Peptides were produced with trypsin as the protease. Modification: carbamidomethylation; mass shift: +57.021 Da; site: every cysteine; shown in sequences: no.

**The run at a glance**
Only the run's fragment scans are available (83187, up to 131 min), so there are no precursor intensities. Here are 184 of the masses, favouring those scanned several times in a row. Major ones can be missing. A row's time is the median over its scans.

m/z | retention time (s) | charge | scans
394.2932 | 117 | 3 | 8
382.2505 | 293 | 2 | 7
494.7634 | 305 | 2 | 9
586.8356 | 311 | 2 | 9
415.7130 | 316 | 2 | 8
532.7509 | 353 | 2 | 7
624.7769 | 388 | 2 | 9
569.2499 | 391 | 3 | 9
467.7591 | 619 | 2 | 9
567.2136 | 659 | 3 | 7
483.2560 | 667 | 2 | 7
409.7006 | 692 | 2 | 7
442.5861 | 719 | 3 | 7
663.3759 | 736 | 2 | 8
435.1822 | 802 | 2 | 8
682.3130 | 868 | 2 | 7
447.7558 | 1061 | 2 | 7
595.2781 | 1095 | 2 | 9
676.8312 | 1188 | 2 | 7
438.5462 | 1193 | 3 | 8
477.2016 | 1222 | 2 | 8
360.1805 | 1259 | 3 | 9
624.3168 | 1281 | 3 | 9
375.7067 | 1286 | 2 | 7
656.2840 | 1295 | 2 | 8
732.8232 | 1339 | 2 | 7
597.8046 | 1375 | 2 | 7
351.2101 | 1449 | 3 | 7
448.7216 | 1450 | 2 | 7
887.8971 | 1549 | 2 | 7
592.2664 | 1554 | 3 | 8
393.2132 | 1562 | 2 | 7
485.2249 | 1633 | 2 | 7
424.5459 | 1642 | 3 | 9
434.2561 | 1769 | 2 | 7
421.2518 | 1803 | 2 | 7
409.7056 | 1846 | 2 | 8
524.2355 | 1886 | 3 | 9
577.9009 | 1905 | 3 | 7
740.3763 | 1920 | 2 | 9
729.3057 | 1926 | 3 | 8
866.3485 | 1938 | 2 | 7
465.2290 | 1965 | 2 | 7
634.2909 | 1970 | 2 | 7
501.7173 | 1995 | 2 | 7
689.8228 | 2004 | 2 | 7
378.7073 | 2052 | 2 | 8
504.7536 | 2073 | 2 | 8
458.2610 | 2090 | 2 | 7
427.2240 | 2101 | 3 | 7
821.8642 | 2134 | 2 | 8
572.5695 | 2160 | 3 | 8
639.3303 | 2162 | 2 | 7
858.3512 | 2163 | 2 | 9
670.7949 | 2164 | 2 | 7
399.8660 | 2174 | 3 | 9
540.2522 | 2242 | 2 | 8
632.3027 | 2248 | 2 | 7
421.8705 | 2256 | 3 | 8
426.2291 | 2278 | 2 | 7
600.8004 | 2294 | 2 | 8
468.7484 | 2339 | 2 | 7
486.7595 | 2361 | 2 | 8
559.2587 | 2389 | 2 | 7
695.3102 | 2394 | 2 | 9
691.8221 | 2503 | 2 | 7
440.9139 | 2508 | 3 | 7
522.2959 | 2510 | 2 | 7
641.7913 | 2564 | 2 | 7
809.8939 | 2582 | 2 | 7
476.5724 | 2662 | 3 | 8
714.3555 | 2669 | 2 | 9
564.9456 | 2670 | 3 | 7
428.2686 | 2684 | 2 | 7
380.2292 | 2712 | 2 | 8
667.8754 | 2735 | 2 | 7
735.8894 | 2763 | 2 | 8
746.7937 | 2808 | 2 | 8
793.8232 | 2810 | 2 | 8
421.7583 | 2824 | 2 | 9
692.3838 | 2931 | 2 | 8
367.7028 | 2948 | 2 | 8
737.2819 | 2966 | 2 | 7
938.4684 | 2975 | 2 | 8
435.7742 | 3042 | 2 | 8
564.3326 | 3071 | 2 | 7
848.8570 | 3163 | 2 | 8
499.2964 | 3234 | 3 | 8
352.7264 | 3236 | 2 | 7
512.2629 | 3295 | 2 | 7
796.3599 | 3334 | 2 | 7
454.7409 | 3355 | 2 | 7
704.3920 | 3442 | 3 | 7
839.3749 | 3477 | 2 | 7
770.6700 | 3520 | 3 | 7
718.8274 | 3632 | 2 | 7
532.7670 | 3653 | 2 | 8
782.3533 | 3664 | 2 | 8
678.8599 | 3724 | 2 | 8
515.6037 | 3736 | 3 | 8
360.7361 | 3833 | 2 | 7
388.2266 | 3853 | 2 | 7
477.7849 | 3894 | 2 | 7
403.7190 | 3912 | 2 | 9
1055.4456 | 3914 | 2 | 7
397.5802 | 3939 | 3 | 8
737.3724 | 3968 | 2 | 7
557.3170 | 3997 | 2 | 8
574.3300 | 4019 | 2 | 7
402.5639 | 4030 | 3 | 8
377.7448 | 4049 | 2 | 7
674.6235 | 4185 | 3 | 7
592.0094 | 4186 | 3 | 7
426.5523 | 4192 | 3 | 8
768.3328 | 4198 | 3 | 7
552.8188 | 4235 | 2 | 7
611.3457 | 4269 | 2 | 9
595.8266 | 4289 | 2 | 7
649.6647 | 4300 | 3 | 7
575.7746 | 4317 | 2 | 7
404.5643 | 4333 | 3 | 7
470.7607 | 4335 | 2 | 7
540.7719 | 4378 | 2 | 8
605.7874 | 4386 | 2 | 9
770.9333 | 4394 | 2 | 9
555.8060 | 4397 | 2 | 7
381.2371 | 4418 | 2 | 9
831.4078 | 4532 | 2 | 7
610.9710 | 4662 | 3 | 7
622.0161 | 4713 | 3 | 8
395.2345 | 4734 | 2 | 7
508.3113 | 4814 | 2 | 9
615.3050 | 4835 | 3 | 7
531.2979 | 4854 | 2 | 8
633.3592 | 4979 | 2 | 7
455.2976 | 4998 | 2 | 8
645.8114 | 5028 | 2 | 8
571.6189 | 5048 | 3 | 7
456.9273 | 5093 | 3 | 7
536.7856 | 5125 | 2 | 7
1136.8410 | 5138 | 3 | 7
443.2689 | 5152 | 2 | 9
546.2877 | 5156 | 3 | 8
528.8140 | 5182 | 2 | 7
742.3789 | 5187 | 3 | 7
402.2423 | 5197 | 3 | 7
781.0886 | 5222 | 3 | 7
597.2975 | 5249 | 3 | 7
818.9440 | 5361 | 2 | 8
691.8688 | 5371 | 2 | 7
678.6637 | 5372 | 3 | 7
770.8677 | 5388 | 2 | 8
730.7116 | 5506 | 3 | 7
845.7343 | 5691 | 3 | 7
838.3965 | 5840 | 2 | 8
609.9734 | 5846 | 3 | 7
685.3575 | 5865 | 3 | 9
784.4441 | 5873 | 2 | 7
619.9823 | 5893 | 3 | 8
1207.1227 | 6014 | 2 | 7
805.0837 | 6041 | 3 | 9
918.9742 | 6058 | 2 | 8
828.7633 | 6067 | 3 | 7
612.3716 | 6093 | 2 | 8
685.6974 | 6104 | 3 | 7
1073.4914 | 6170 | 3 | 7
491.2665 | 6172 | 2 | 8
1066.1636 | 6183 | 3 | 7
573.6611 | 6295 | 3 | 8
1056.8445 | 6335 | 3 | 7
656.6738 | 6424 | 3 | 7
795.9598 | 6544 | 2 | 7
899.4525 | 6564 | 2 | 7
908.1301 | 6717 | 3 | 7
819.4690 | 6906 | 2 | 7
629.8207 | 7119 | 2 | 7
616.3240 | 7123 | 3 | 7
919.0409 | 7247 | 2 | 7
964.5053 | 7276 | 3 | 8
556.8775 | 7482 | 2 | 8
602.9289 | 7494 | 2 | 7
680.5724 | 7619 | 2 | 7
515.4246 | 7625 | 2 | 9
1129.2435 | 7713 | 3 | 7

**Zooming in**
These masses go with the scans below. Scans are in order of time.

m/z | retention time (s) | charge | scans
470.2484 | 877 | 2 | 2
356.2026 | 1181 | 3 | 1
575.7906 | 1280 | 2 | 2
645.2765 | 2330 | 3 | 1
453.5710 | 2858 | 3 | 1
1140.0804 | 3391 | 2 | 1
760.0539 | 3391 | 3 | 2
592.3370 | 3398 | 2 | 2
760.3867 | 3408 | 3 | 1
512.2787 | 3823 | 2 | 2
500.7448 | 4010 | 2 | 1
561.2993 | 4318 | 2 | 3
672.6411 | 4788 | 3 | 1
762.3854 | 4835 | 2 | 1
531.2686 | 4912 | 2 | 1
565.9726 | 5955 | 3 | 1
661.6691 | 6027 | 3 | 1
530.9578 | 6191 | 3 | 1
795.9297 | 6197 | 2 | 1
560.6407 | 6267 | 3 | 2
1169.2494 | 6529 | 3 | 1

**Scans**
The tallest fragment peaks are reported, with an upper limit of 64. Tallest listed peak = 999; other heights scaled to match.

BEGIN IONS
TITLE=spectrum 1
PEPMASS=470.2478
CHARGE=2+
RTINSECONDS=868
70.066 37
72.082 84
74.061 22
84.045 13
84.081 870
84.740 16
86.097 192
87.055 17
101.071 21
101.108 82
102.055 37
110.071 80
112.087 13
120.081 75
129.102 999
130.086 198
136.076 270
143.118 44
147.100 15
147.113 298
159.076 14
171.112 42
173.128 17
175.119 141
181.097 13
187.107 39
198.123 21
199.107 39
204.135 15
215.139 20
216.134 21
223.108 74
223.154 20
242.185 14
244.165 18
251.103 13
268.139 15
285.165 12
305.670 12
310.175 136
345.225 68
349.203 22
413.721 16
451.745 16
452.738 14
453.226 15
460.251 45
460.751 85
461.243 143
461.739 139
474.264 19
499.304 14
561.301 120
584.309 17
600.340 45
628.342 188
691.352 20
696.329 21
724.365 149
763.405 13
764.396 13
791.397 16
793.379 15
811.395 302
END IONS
Candidates:
1) KSYSEGLR, probability 0.95
Explained peaks: 84.08 imm K-NH3, 811.40 y7, 136.08 imm Y, 86.10 imm L/I, 724.37 y6, 461.24 prec-H2O 2+, 175.12 y1, 461.74 prec-NH3 2+, 561.30 y5, 101.11 a1, 345.23 y3, 199.11 b2-NH3, 102.06 imm E, 198.12 b2-H2O, 216.13 b2, 474.26 y4, 793.38 y7-H2O, 84.05 imm E-H2O, 112.09 imm R-NH3

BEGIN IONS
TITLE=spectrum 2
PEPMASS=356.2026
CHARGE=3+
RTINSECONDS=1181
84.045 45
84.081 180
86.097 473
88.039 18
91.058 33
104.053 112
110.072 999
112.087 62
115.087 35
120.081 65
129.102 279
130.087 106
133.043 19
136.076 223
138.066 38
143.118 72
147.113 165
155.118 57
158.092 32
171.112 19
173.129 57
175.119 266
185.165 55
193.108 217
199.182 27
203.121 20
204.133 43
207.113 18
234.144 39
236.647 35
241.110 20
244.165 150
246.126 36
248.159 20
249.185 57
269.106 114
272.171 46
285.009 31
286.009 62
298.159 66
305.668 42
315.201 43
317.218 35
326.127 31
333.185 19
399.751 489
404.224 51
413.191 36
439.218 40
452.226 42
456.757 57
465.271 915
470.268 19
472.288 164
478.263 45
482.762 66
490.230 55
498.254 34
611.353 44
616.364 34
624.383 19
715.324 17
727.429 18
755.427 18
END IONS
Candidates:
1) HMGIRPTVR, probability 0.98
Explained peaks: 110.07 imm H, 465.27 y8 2+, 399.75 y7 2+, 86.10 imm L/I, 175.12 y1, 472.29 y4, 269.11 b2, 104.05 imm M, 143.12 internal GI-CO, 298.16 b5 2+, 112.09 imm R-NH3, 456.76 y8-NH3 2+, 611.35 y5-NH3, 439.22 b4, 236.65 y4 2+, 158.09 y1-NH3, 326.13 b3, 241.11 a2, 171.11 internal GI

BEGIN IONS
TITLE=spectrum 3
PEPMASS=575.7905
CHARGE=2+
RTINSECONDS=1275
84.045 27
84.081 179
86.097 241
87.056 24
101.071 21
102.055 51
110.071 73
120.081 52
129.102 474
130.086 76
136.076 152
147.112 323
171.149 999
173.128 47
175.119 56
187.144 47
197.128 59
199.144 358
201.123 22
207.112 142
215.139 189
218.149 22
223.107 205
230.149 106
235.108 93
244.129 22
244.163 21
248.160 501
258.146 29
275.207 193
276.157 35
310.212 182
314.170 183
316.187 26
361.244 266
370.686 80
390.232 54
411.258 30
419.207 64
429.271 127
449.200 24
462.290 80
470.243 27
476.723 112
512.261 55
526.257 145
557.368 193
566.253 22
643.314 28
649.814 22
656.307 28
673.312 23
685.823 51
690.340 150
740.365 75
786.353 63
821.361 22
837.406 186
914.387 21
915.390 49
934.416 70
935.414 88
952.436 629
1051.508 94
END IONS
Candidates:
1) VVDFNGEDKK, probability 0.99
Explained peaks: 171.15 a2, 952.44 y8, 129.10 y1-H2O, 199.14 b2, 147.11 y1, 275.21 y2, 837.41 y7, 314.17 b3, 84.08 imm K-NH3, 690.34 y6, 526.26 y9 2+, 476.72 y8 2+, 1051.51 y9, 935.41 y8-NH3, 130.09 y1-NH3, 934.42 y8-H2O, 419.21 y7 2+, 390.23 y3, 120.08 imm F, 102.06 imm E, 84.05 imm E-H2O, 87.06 imm N, 673.31 y6-NH3, 244.13 internal DK

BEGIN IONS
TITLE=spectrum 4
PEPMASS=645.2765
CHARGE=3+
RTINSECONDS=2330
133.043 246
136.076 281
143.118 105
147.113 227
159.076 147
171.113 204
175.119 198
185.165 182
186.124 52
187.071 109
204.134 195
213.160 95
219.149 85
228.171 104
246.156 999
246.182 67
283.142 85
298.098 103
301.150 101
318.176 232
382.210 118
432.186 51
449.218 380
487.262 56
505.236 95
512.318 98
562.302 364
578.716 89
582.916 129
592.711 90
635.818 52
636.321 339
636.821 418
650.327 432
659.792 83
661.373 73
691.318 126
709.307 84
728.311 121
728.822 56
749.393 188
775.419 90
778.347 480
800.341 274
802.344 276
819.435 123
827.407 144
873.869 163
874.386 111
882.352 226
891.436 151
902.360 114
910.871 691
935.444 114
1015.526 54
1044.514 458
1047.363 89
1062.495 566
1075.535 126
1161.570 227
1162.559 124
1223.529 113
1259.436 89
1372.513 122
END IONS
Candidates:
1) IGCGEGHCGACNVIMNGK, probability 0.99
Explained peaks: 910.87 y17 2+, 449.22 y4, 562.30 y5, 802.34 y15 2+, 133.04 imm C(cam), 318.18 y3, 147.11 y1, 882.35 y16 2+, 171.11 b2, 204.13 y2, 1372.51 b13, 902.36 y17-NH3 2+, 935.44 y8, 1223.53 y11, 143.12 a2, 301.15 y3-NH3, 775.42 y7, 709.31 y13 2+, 661.37 y6, 186.12 y2-H2O, 432.19 y4-NH3

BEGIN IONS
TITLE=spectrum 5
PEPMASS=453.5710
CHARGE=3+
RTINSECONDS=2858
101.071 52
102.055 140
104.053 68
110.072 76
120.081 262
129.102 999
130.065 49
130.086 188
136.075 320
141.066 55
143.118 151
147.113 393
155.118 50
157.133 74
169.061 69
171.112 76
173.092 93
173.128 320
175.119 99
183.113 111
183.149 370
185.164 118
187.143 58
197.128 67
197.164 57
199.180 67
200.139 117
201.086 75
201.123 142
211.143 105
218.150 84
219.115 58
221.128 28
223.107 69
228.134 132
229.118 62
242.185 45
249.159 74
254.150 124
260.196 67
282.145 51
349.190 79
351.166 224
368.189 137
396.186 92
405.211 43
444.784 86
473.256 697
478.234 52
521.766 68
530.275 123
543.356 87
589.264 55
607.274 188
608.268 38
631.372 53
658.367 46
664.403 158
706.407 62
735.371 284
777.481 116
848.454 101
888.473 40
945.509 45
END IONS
Candidates:
1) EGLNPIKEEMAK, probability 0.99
Explained peaks: 129.10 y1-H2O, 473.26 y8 2+, 147.11 y1, 735.37 y6, 130.09 y1-NH3, 607.27 y5, 201.12 y2-NH3, 102.06 a1, 368.19 y6 2+, 530.28 y9 2+, 200.14 y2-H2O, 848.45 y7, 396.19 b4-H2O, 218.15 y2, 349.19 y3, 169.06 b2-H2O, 104.05 imm M, 521.77 y9-NH3 2+, 589.26 y5-H2O, 478.23 y4, 282.15 b3-H2O, 945.51 y8

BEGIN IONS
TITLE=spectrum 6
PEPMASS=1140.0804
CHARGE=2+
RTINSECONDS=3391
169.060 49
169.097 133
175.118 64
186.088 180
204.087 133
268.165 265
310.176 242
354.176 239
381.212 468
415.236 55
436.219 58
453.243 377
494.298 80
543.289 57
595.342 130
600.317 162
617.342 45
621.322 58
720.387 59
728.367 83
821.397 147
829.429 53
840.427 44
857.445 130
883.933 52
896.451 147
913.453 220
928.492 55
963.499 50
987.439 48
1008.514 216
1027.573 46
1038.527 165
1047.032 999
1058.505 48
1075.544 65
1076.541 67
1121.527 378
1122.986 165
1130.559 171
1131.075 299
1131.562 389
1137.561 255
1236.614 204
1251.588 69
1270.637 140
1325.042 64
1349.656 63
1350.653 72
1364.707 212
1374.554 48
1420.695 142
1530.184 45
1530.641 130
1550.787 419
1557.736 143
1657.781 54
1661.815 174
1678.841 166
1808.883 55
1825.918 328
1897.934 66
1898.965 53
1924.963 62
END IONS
Candidates:
1) TYLKDVHAVNVTDNQSSVMR as its M+2 isotope, probability 0.85
Explained peaks: 1130.56 prec-NH3 2+, 821.40 y7, 1557.74 y14, 1420.70 y13, 857.45 b7, 1350.65 y12 isotope, 175.12 y1, 1349.66 y12, 720.39 b6, 621.32 b5, 928.49 b8, 1027.57 b9, 840.43 b7-NH3

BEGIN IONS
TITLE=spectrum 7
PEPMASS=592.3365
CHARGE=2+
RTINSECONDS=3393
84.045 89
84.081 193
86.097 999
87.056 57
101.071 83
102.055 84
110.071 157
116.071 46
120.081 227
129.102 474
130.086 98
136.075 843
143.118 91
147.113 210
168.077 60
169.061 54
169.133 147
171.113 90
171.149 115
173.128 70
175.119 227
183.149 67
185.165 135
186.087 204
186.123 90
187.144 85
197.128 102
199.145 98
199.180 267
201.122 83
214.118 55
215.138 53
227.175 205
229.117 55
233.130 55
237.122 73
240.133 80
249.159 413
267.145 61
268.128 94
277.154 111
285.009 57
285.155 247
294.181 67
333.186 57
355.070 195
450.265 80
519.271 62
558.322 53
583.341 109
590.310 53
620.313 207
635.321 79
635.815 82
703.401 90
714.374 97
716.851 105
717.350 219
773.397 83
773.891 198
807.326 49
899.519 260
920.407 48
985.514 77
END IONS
Candidates:
1) QGVPVLAETAAK, probability 0.99
Explained peaks: 86.10 imm L/I, 129.10 y1-H2O, 899.52 y9, 285.16 b3, 147.11 y1, 186.09 b2, 84.08 imm K-NH3, 583.34 prec-H2O 2+, 130.09 y1-NH3, 268.13 b3-NH3, 703.40 y7, 84.05 imm E-H2O, 102.06 imm E, 201.12 y2-NH3, 101.07 a1, 450.27 y9 2+, 519.27 y5, 267.15 b3-H2O, 168.08 b2-H2O, 169.06 b2-NH3, 590.31 y6

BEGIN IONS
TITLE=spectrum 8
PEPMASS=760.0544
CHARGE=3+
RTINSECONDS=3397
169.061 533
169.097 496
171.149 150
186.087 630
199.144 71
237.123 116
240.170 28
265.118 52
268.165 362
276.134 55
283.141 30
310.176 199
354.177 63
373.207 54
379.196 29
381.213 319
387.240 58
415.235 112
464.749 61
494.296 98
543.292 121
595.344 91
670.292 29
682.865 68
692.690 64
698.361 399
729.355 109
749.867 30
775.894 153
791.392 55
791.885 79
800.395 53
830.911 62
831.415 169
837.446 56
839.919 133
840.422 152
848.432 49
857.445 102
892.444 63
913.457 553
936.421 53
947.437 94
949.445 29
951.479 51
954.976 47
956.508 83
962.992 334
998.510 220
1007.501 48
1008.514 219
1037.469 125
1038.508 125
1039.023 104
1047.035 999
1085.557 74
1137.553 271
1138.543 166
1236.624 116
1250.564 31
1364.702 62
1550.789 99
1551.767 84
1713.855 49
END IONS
Candidates:
1) TYLKDVHAVNVTDNQSSVMR as its M+1 isotope, probability 0.45
2) TYLKDVHAVN[Deamidated]VTDNQSSVMR, probability 0.15
Explained peaks (first sequence): 998.51 y18-NH3 2+, 840.42 b7-NH3, 1037.47 y9, 237.12 a2, 857.45 b7, 354.18 y6 2+, 464.75 b8 2+, 936.42 y8, 265.12 b2, 1250.56 y11

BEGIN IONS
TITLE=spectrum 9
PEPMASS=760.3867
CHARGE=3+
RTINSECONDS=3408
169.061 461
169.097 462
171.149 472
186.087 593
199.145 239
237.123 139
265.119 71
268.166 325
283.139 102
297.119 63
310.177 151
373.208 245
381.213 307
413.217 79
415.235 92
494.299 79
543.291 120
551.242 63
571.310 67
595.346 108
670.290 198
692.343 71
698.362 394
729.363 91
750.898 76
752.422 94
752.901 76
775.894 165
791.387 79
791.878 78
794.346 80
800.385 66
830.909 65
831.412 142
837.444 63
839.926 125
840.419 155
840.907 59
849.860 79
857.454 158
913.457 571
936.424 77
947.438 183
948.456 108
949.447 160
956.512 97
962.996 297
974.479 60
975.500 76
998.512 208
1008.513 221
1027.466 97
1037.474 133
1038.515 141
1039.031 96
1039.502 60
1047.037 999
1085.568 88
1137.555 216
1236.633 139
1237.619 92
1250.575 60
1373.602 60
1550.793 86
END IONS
Candidates:
1) TYLKDVHAVNVTDNQSSVMR as its M+2 isotope, probability 0.75
Explained peaks: 998.51 y18-NH3 2+, 857.45 b7, 237.12 a2, 1037.47 y9, 936.42 y8, 265.12 b2, 571.31 b10 2+, 1250.58 y11

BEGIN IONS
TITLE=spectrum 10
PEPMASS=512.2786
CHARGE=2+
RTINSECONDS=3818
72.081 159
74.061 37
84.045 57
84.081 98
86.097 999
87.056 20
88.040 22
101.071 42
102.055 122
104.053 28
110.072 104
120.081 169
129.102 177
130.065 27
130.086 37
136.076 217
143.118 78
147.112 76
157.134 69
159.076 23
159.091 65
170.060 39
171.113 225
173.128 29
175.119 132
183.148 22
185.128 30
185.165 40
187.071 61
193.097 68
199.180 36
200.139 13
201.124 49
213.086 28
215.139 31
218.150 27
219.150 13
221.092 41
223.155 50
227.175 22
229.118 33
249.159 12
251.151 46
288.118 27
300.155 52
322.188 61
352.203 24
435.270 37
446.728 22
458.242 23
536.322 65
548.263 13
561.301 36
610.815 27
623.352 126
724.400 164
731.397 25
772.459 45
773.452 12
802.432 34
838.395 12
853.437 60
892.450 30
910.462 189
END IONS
Candidates:
1) LGETSTLFR, probability 0.99
Explained peaks: 86.10 imm L/I, 171.11 b2, 910.46 y8, 120.08 imm F, 724.40 y6, 175.12 y1, 623.35 y5, 102.06 imm E, 143.12 a2, 536.32 y4, 322.19 y2, 187.07 internal GE, 853.44 y7, 84.05 imm E-H2O, 300.16 b3, 435.27 y3, 74.06 imm T, 215.14 internal TL, 892.45 y8-H2O, 288.12 internal GET, 159.08 internal GE-CO, 446.73 y8-H2O 2+

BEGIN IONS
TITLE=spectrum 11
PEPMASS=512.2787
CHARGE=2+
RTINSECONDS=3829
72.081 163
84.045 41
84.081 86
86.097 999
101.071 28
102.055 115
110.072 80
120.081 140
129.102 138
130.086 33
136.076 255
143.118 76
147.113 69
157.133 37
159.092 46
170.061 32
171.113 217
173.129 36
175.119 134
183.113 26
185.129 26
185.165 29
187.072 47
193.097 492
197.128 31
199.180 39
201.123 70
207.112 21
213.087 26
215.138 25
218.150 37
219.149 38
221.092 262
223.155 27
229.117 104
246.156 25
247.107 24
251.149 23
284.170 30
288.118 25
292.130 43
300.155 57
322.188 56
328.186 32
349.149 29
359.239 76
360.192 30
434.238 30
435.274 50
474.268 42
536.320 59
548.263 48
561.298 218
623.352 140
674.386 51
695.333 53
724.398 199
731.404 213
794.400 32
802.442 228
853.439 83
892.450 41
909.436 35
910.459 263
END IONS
The same precursor as scan 10 and at about the same time. Shared peaks include scan 10's y1, y2, y3, y4, y5, y6, y7 and y8.
Candidates:
1) LGETSTLFR, probability 0.99
Explained peaks: 86.10 imm L/I, 910.46 y8, 171.11 b2, 724.40 y6, 120.08 imm F, 623.35 y5, 175.12 y1, 102.06 imm E, 853.44 y7, 143.12 a2, 536.32 y4, 300.16 b3, 322.19 y2, 435.27 y3, 187.07 internal GE, 892.45 y8-H2O, 84.05 imm E-H2O, 197.13 internal TL-H2O, 215.14 internal TL, 288.12 internal GET
Apparently also in the isolation window: GYAGLSDLAR/2 at m/z 511.77, with 221.09 b2, 246.16 y2, 292.13 b3, 349.15 b4, 359.24 y3, 474.27 y4, 561.30 y5, 674.39 y6, 731.40 y7, 802.44 y8

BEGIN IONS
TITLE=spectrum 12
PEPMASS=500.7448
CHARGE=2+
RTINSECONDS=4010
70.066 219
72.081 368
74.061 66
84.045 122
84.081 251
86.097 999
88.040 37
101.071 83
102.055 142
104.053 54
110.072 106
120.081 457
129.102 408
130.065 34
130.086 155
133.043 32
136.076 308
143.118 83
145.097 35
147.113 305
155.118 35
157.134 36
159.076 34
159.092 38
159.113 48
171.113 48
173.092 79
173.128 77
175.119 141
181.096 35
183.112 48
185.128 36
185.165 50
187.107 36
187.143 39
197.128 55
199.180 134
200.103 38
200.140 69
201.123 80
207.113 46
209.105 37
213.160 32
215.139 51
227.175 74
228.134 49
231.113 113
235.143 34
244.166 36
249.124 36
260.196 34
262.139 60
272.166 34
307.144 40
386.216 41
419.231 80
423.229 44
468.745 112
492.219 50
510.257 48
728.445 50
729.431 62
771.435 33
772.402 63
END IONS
Candidates:
1) M[Oxidation]PVFSFEK, probability 0.90
Explained peaks: 120.08 imm F, 129.10 y1-H2O, 72.08 imm V, 147.11 y1, 84.08 imm K-NH3, 70.07 imm P, 130.09 y1-NH3, 102.06 imm E, 84.05 imm E-H2O, 468.75 prec-CH4SO 2+, 104.05 imm M, 510.26 y4, 423.23 y3, 181.10 b2-CH4SO

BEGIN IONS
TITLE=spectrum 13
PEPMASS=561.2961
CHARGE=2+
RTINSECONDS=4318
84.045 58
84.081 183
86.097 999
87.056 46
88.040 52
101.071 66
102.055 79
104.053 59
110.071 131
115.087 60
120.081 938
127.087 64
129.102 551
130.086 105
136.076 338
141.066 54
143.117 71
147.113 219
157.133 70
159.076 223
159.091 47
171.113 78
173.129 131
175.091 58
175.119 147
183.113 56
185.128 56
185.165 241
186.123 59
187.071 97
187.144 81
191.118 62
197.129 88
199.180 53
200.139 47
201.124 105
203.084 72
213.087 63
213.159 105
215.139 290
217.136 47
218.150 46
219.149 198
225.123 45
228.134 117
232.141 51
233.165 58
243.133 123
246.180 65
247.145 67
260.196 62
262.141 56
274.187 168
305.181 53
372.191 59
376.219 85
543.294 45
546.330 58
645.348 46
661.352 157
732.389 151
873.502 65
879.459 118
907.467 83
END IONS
Candidates:
1) ELFADAVASAK, probability 0.99
Explained peaks: 86.10 imm L/I, 120.08 imm F, 129.10 y1-H2O, 215.14 a2, 159.08 internal AS, 147.11 y1, 84.08 imm K-NH3, 661.35 y7, 732.39 y8, 243.13 b2, 879.46 y9, 130.09 y1-NH3, 201.12 y2-NH3, 187.07 internal AD, 376.22 y4, 102.06 a1, 171.11 internal AV, 143.12 internal AV-CO, 372.19 b3-H2O, 84.05 imm E-H2O, 546.33 y6, 141.07 internal AS-H2O, 305.18 y3, 88.04 imm D, 200.14 y2-H2O, 218.15 y2, 225.12 b2-H2O

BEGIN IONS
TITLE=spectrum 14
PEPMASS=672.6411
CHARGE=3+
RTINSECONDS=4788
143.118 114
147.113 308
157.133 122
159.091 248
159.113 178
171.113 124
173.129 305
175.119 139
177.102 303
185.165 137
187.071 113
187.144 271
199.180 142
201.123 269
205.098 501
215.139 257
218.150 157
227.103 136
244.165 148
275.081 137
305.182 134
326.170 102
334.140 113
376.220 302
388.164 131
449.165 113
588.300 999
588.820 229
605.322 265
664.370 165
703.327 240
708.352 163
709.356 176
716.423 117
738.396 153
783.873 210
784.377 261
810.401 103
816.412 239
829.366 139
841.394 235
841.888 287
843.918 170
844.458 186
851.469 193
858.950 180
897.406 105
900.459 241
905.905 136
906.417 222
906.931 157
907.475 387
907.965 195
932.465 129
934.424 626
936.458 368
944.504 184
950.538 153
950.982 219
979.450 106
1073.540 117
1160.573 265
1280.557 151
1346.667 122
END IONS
Candidates:
1) FGEDGYWSEKLDPDASAK as its M+1 isotope, probability 0.99
Explained peaks: 588.30 y6, 934.42 y17 2+, 205.10 b2, 147.11 y1, 177.10 a2, 376.22 y4, 841.89 y15 2+ isotope, 201.12 y2-NH3, 1160.57 y11, 784.38 y14 2+ isotope, 159.09 imm W, 703.33 y7, 816.41 y8, 841.39 y15 2+, 783.87 y14 2+, 944.50 y9, 218.15 y2, 905.91 y16 2+, 305.18 y3, 1346.67 y12, 1073.54 y10, 449.17 b4, 187.07 internal GE, 334.14 b3, 897.41 y16-NH3 2+, 326.17 internal LDP

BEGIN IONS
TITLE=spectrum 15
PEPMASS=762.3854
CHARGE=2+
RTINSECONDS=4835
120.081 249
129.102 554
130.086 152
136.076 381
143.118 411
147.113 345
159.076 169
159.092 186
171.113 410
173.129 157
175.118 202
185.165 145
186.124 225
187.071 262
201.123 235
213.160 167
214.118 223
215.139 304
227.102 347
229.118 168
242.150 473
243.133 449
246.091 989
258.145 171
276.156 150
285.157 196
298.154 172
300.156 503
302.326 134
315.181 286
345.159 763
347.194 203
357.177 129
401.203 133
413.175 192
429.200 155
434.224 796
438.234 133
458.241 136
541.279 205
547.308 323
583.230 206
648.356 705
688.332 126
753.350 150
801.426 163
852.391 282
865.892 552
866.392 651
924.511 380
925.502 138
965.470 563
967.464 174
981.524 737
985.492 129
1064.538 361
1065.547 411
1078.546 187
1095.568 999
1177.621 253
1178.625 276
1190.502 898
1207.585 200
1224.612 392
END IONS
Candidates:
1) ADLENGYLTISAEK, probability 0.99
Explained peaks: 1095.57 y10, 434.22 y4, 981.52 y9, 648.36 y6, 129.10 y1-H2O, 300.16 b3, 1224.61 y11, 136.08 imm Y, 924.51 y8, 147.11 y1, 547.31 y5, 187.07 b2, 583.23 b6-NH3, 347.19 y3, 1207.59 y11-NH3, 1078.55 y10-NH3, 258.15 y2-H2O, 159.08 a2, 429.20 b4, 130.09 y1-NH3, 276.16 y2, 401.20 a4, 357.18 internal LEN

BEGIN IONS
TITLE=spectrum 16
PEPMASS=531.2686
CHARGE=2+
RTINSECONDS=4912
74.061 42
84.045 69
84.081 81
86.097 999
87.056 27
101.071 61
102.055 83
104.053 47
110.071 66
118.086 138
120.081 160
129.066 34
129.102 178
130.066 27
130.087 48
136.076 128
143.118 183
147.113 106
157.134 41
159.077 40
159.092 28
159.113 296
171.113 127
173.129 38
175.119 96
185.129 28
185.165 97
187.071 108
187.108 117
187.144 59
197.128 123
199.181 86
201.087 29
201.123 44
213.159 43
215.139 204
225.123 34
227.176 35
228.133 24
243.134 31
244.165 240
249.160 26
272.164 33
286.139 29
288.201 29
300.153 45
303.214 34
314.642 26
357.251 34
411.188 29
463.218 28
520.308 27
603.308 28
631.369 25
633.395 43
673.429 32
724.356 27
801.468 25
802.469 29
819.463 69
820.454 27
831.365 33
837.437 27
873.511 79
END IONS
Candidates:
1) VADAMSAQGIV, probability 0.35
Explained peaks: 86.10 imm L/I, 143.12 a2, 118.09 y1, 171.11 b2, 84.05 imm Q-NH3, 101.07 imm Q, 104.05 imm M, 213.16 y2-H2O, 831.37 b9, 286.14 b3
Apparently also in the isolation window: EIGELYLPK/2 at m/z 531.30, with 147.11 y1, 243.13 b2, 244.17 y2, 300.15 b3, 357.25 y3, 633.40 y5, 819.46 y7

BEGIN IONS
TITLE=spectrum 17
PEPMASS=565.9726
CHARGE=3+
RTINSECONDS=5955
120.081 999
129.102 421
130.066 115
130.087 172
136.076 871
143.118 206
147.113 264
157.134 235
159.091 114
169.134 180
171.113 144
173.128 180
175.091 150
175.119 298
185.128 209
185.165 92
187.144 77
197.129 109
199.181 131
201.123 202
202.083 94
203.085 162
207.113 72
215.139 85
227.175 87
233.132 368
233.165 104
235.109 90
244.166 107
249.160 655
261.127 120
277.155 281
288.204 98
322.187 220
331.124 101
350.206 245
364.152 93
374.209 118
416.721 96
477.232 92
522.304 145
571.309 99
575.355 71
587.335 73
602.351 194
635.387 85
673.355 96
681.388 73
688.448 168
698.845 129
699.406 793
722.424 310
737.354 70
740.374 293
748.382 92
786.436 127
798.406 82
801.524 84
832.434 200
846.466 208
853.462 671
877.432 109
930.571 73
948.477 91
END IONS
Candidates:
1) M[Oxidation]LLSFELFPPKTEK, probability 0.99
Explained peaks: 120.08 imm F, 699.41 y6, 129.10 y1-H2O, 233.13 a2, 147.11 y1, 350.21 y6 2+, 846.47 y7, 832.43 b7-H2O, 602.35 y5, 130.09 y1-NH3, 786.44 b7-CH4SO, 261.13 b2, 374.21 b3, 130.07 y2-NH3 2+, 197.13 b2-CH4SO, 673.36 b6-CH4SO, 364.15 internal SFE, 477.23 internal LSFE, 681.39 y6-H2O, 737.35 b6

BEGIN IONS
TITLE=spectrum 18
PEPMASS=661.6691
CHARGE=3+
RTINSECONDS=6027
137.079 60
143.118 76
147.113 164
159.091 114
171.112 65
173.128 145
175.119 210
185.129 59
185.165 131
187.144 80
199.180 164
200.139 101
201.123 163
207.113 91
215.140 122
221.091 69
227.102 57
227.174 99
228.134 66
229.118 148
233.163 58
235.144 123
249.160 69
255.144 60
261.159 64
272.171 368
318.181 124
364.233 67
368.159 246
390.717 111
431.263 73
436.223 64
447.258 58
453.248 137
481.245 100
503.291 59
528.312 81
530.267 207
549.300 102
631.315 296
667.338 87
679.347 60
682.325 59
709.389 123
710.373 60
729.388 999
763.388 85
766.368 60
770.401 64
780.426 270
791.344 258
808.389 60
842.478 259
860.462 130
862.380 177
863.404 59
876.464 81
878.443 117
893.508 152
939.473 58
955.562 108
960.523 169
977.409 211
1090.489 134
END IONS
Candidates:
1) LPEIAANAILDACTGSNPR, probability 0.99
Explained peaks: 272.17 y2, 631.32 y6, 780.43 b8, 791.34 y7, 977.41 y9, 175.12 y1, 530.27 y5, 862.38 y8, 893.51 b9, 1090.49 y10, 709.39 b7, 255.14 y2-NH3
Apparently also in the isolation window: YGFLLPESQIR/2 at m/z 661.86, with 221.09 b2, 368.16 b3, 481.25 b4, 503.29 y4, 729.39 y6, 955.56 y8

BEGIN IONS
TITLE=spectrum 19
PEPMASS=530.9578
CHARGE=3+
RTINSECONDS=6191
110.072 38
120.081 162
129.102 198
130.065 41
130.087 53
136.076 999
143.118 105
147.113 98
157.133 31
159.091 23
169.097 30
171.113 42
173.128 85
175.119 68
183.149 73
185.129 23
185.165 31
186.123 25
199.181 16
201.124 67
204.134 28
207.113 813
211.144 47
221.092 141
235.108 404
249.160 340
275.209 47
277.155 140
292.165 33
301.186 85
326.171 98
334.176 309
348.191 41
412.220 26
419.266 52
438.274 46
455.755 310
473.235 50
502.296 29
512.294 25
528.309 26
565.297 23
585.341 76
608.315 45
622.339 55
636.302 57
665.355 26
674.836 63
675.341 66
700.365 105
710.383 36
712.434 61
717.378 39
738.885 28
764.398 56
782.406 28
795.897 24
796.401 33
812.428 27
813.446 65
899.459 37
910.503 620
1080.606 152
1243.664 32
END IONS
Candidates:
1) AYLYGLPLDFYKK, probability 0.99
Explained peaks: 136.08 imm Y, 207.11 a2, 910.50 y7, 235.11 b2, 249.16 internal YL-CO, 455.76 y7 2+, 334.18 internal LYG, 129.10 y1-H2O, 120.08 imm F, 1080.61 y9, 221.09 internal YG, 277.16 internal YL, 143.12 internal GL-CO, 700.37 y5, 326.17 internal PLD, 147.11 y1, 585.34 y4, 183.15 internal LP-CO, 813.45 y6, 636.30 internal PLDFY, 764.40 internal PLDFYK, 622.34 y10 2+, 130.09 y1-NH3, 473.24 internal PLDF, 275.21 y2, 211.14 internal LP, 438.27 y3, 171.11 internal GL, 348.19 b3, 292.17 internal YK, 1243.66 y10, 512.29 y8 2+

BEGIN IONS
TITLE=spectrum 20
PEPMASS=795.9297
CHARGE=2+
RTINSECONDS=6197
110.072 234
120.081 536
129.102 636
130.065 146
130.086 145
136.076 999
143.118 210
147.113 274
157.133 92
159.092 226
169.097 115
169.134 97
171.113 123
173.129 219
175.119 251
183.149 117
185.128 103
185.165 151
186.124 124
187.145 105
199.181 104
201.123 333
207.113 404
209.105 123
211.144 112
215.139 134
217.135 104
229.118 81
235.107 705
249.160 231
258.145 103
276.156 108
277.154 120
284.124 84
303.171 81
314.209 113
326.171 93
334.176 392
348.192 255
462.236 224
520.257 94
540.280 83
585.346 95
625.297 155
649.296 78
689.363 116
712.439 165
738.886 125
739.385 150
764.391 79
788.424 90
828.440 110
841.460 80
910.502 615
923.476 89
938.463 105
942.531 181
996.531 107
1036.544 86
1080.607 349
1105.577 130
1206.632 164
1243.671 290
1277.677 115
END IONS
The same neutral mass as scan 19, at another charge and at about the same time. The peaks in common include that scan's b2, b3, y1, y7, y9 and y10.
Candidates:
1) AYLYGLPLDFYKK, probability 0.99
Explained peaks: 136.08 imm Y, 235.11 b2, 129.10 y1-H2O, 910.50 y7, 120.08 imm F, 207.11 a2, 334.18 internal LYG, 1080.61 y9, 1243.67 y10, 147.11 y1, 348.19 b3, 130.09 y1-NH3, 326.17 internal PLD
Apparently also in the isolation window: SILATYTEPLVEVR/2 at m/z 795.94, with 175.12 y1, 201.12 b2, 314.21 b3, 712.44 y6, 1206.63 y10, 1277.68 y11

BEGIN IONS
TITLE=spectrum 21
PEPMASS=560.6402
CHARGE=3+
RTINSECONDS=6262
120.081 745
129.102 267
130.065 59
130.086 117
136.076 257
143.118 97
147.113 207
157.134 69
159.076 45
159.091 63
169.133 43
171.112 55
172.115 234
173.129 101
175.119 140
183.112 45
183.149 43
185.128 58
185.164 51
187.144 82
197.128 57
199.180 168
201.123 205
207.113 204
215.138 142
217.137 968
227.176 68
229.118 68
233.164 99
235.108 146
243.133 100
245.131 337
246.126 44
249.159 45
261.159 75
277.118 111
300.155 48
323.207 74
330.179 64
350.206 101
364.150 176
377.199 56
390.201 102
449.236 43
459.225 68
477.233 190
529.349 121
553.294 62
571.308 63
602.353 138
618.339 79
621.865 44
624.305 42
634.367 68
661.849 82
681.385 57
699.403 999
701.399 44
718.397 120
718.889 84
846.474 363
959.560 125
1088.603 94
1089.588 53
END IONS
Against scan 17, this peptide measures about 16.00 Da lighter. Recurring here: scan 17's y1, y5, y6, y6 2+ and y7. Shifted by that mass: that scan's b2 to 245.13.
Candidates:
1) MLLSFELFPPKTEK, probability 0.99
Explained peaks: 699.40 y6, 217.14 a2, 120.08 imm F, 846.47 y7, 245.13 b2, 129.10 y1-H2O, 147.11 y1, 201.12 internal LS, 207.11 internal SF-CO, 477.23 internal LSFE, 364.15 internal SFE, 199.18 internal LL-CO, 235.11 internal SF, 215.14 internal EL-CO, 602.35 y5, 959.56 y8, 718.40 y12 2+, 130.09 y1-NH3, 277.12 internal FE, 390.20 internal FEL, 173.13 internal LS-CO, 350.21 y6 2+, 243.13 internal EL, 233.16 internal LF-CO, 1088.60 y9, 661.85 y11 2+, 618.34 y10 2+, 261.16 internal LF, 323.21 internal PPK, 227.18 internal LL, 681.39 y6-H2O, 377.20 y3, 183.11 internal LS-H2O

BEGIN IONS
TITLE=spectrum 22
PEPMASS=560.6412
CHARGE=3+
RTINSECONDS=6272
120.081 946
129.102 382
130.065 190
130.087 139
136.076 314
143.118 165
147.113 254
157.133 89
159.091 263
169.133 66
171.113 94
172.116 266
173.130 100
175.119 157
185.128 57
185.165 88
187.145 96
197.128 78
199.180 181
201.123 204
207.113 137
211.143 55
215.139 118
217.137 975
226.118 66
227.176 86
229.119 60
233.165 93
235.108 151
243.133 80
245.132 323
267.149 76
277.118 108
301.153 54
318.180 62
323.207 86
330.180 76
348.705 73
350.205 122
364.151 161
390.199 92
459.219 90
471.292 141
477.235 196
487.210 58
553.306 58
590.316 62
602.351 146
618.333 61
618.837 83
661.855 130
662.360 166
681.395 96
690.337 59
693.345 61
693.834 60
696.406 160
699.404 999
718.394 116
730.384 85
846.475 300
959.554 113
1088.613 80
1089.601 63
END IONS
Same precursor as scan 21 and at about the same time. The peaks in common include scan 21's y5, y6, y6 2+, y7, y8, y10 2+, y11 2+ and y12 2+.
Candidates:
1) MLLSFELFPPKTEK, probability 0.99
Explained peaks: 699.40 y6, 217.14 a2, 120.08 imm F, 129.10 y1-H2O, 245.13 b2, 846.48 y7, 147.11 y1, 201.12 internal LS, 477.24 internal LSFE, 199.18 internal LL-CO, 662.36 y11 2+ isotope, 364.15 internal SFE, 235.11 internal SF, 602.35 y5, 130.09 y1-NH3, 207.11 internal SF-CO, 661.86 y11 2+, 350.21 y6 2+, 215.14 internal EL-CO, 718.39 y12 2+, 959.55 y8, 277.12 internal FE, 173.13 internal LS-CO, 681.40 y6-H2O, 390.20 internal FEL, 323.21 internal PPK, 227.18 internal LL, 618.84 y10 2+ isotope, 243.13 internal EL, 618.33 y10 2+

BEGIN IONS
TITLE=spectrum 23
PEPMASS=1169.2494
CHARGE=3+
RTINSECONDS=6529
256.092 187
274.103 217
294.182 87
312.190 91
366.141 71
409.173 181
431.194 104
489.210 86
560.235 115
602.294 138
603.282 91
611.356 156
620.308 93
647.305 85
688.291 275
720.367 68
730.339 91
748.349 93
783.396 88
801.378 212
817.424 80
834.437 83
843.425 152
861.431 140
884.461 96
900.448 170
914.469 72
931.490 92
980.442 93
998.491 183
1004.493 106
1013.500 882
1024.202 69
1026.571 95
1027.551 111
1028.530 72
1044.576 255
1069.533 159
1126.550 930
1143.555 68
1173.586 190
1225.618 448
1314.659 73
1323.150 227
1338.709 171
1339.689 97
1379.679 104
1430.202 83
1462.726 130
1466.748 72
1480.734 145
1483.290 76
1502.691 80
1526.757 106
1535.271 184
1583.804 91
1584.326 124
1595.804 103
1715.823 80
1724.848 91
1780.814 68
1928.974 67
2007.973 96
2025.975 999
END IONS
Candidates:
1) GTDYPLTLGSNTFIPGFEEQLVGANTGDHVEVK, probability 0.90
Explained peaks: 2025.98 y19, 1126.55 y11, 1013.50 y19 2+, 1225.62 y12, 688.29 internal PGFEEQ, 1323.15 y25 2+, 274.10 b3, 256.09 b3-H2O, 1535.27 y29 2+, 998.49 y9, 1338.71 y13, 900.45 b9-H2O, 1069.53 y10, 611.36 y5, 843.43 b8-H2O, 1480.73 b14, 861.43 b8, 1462.73 b14-H2O, 560.24 internal PGFEE, 1004.49 y19-H2O 2+, 1526.76 y29-NH3 2+, 431.19 internal PGFE, 1379.68 y26 2+, 1595.80 y15, 884.46 y8, 2007.97 y19-H2O, 748.35 b7, 1724.85 y16, 730.34 b7-H2O, 312.19 internal PLT, 783.40 y7, 294.18 internal PLT-H2O, 647.31 b6, 1430.20 y27 2+, 1715.82 y32-H2O 2+, 1466.75 y14, 1143.56 y21 2+

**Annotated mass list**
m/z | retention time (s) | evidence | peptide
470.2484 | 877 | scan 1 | KSYSEGLR
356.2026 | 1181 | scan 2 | HMGIRPTVR
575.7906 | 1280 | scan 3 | VVDFNGEDKK
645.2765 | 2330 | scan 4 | IGCGEGHCGACNVIMNGK
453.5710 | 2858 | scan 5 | EGLNPIKEEMAK
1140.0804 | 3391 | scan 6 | TYLKDVHAVNVTDNQSSVMR as its M+2 isotope
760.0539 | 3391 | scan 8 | TYLKDVHAVNVTDNQSSVMR as its M+1 isotope (only a guess)
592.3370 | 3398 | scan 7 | QGVPVLAETAAK
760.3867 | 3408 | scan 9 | TYLKDVHAVNVTDNQSSVMR as its M+2 isotope (uncertain)
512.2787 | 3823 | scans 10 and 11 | LGETSTLFR
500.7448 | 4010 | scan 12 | M[Oxidation]PVFSFEK
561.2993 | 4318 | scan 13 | ELFADAVASAK
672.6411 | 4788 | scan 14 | FGEDGYWSEKLDPDASAK as its M+1 isotope
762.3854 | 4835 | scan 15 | ADLENGYLTISAEK
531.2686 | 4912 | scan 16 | VADAMSAQGIV (only a guess)
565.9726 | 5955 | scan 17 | M[Oxidation]LLSFELFPPKTEK
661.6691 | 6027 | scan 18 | LPEIAANAILDACTGSNPR
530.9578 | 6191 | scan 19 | AYLYGLPLDFYKK
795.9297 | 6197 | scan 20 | AYLYGLPLDFYKK
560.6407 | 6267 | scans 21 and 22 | MLLSFELFPPKTEK
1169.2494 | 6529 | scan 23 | GTDYPLTLGSNTFIPGFEEQLVGANTGDHVEVK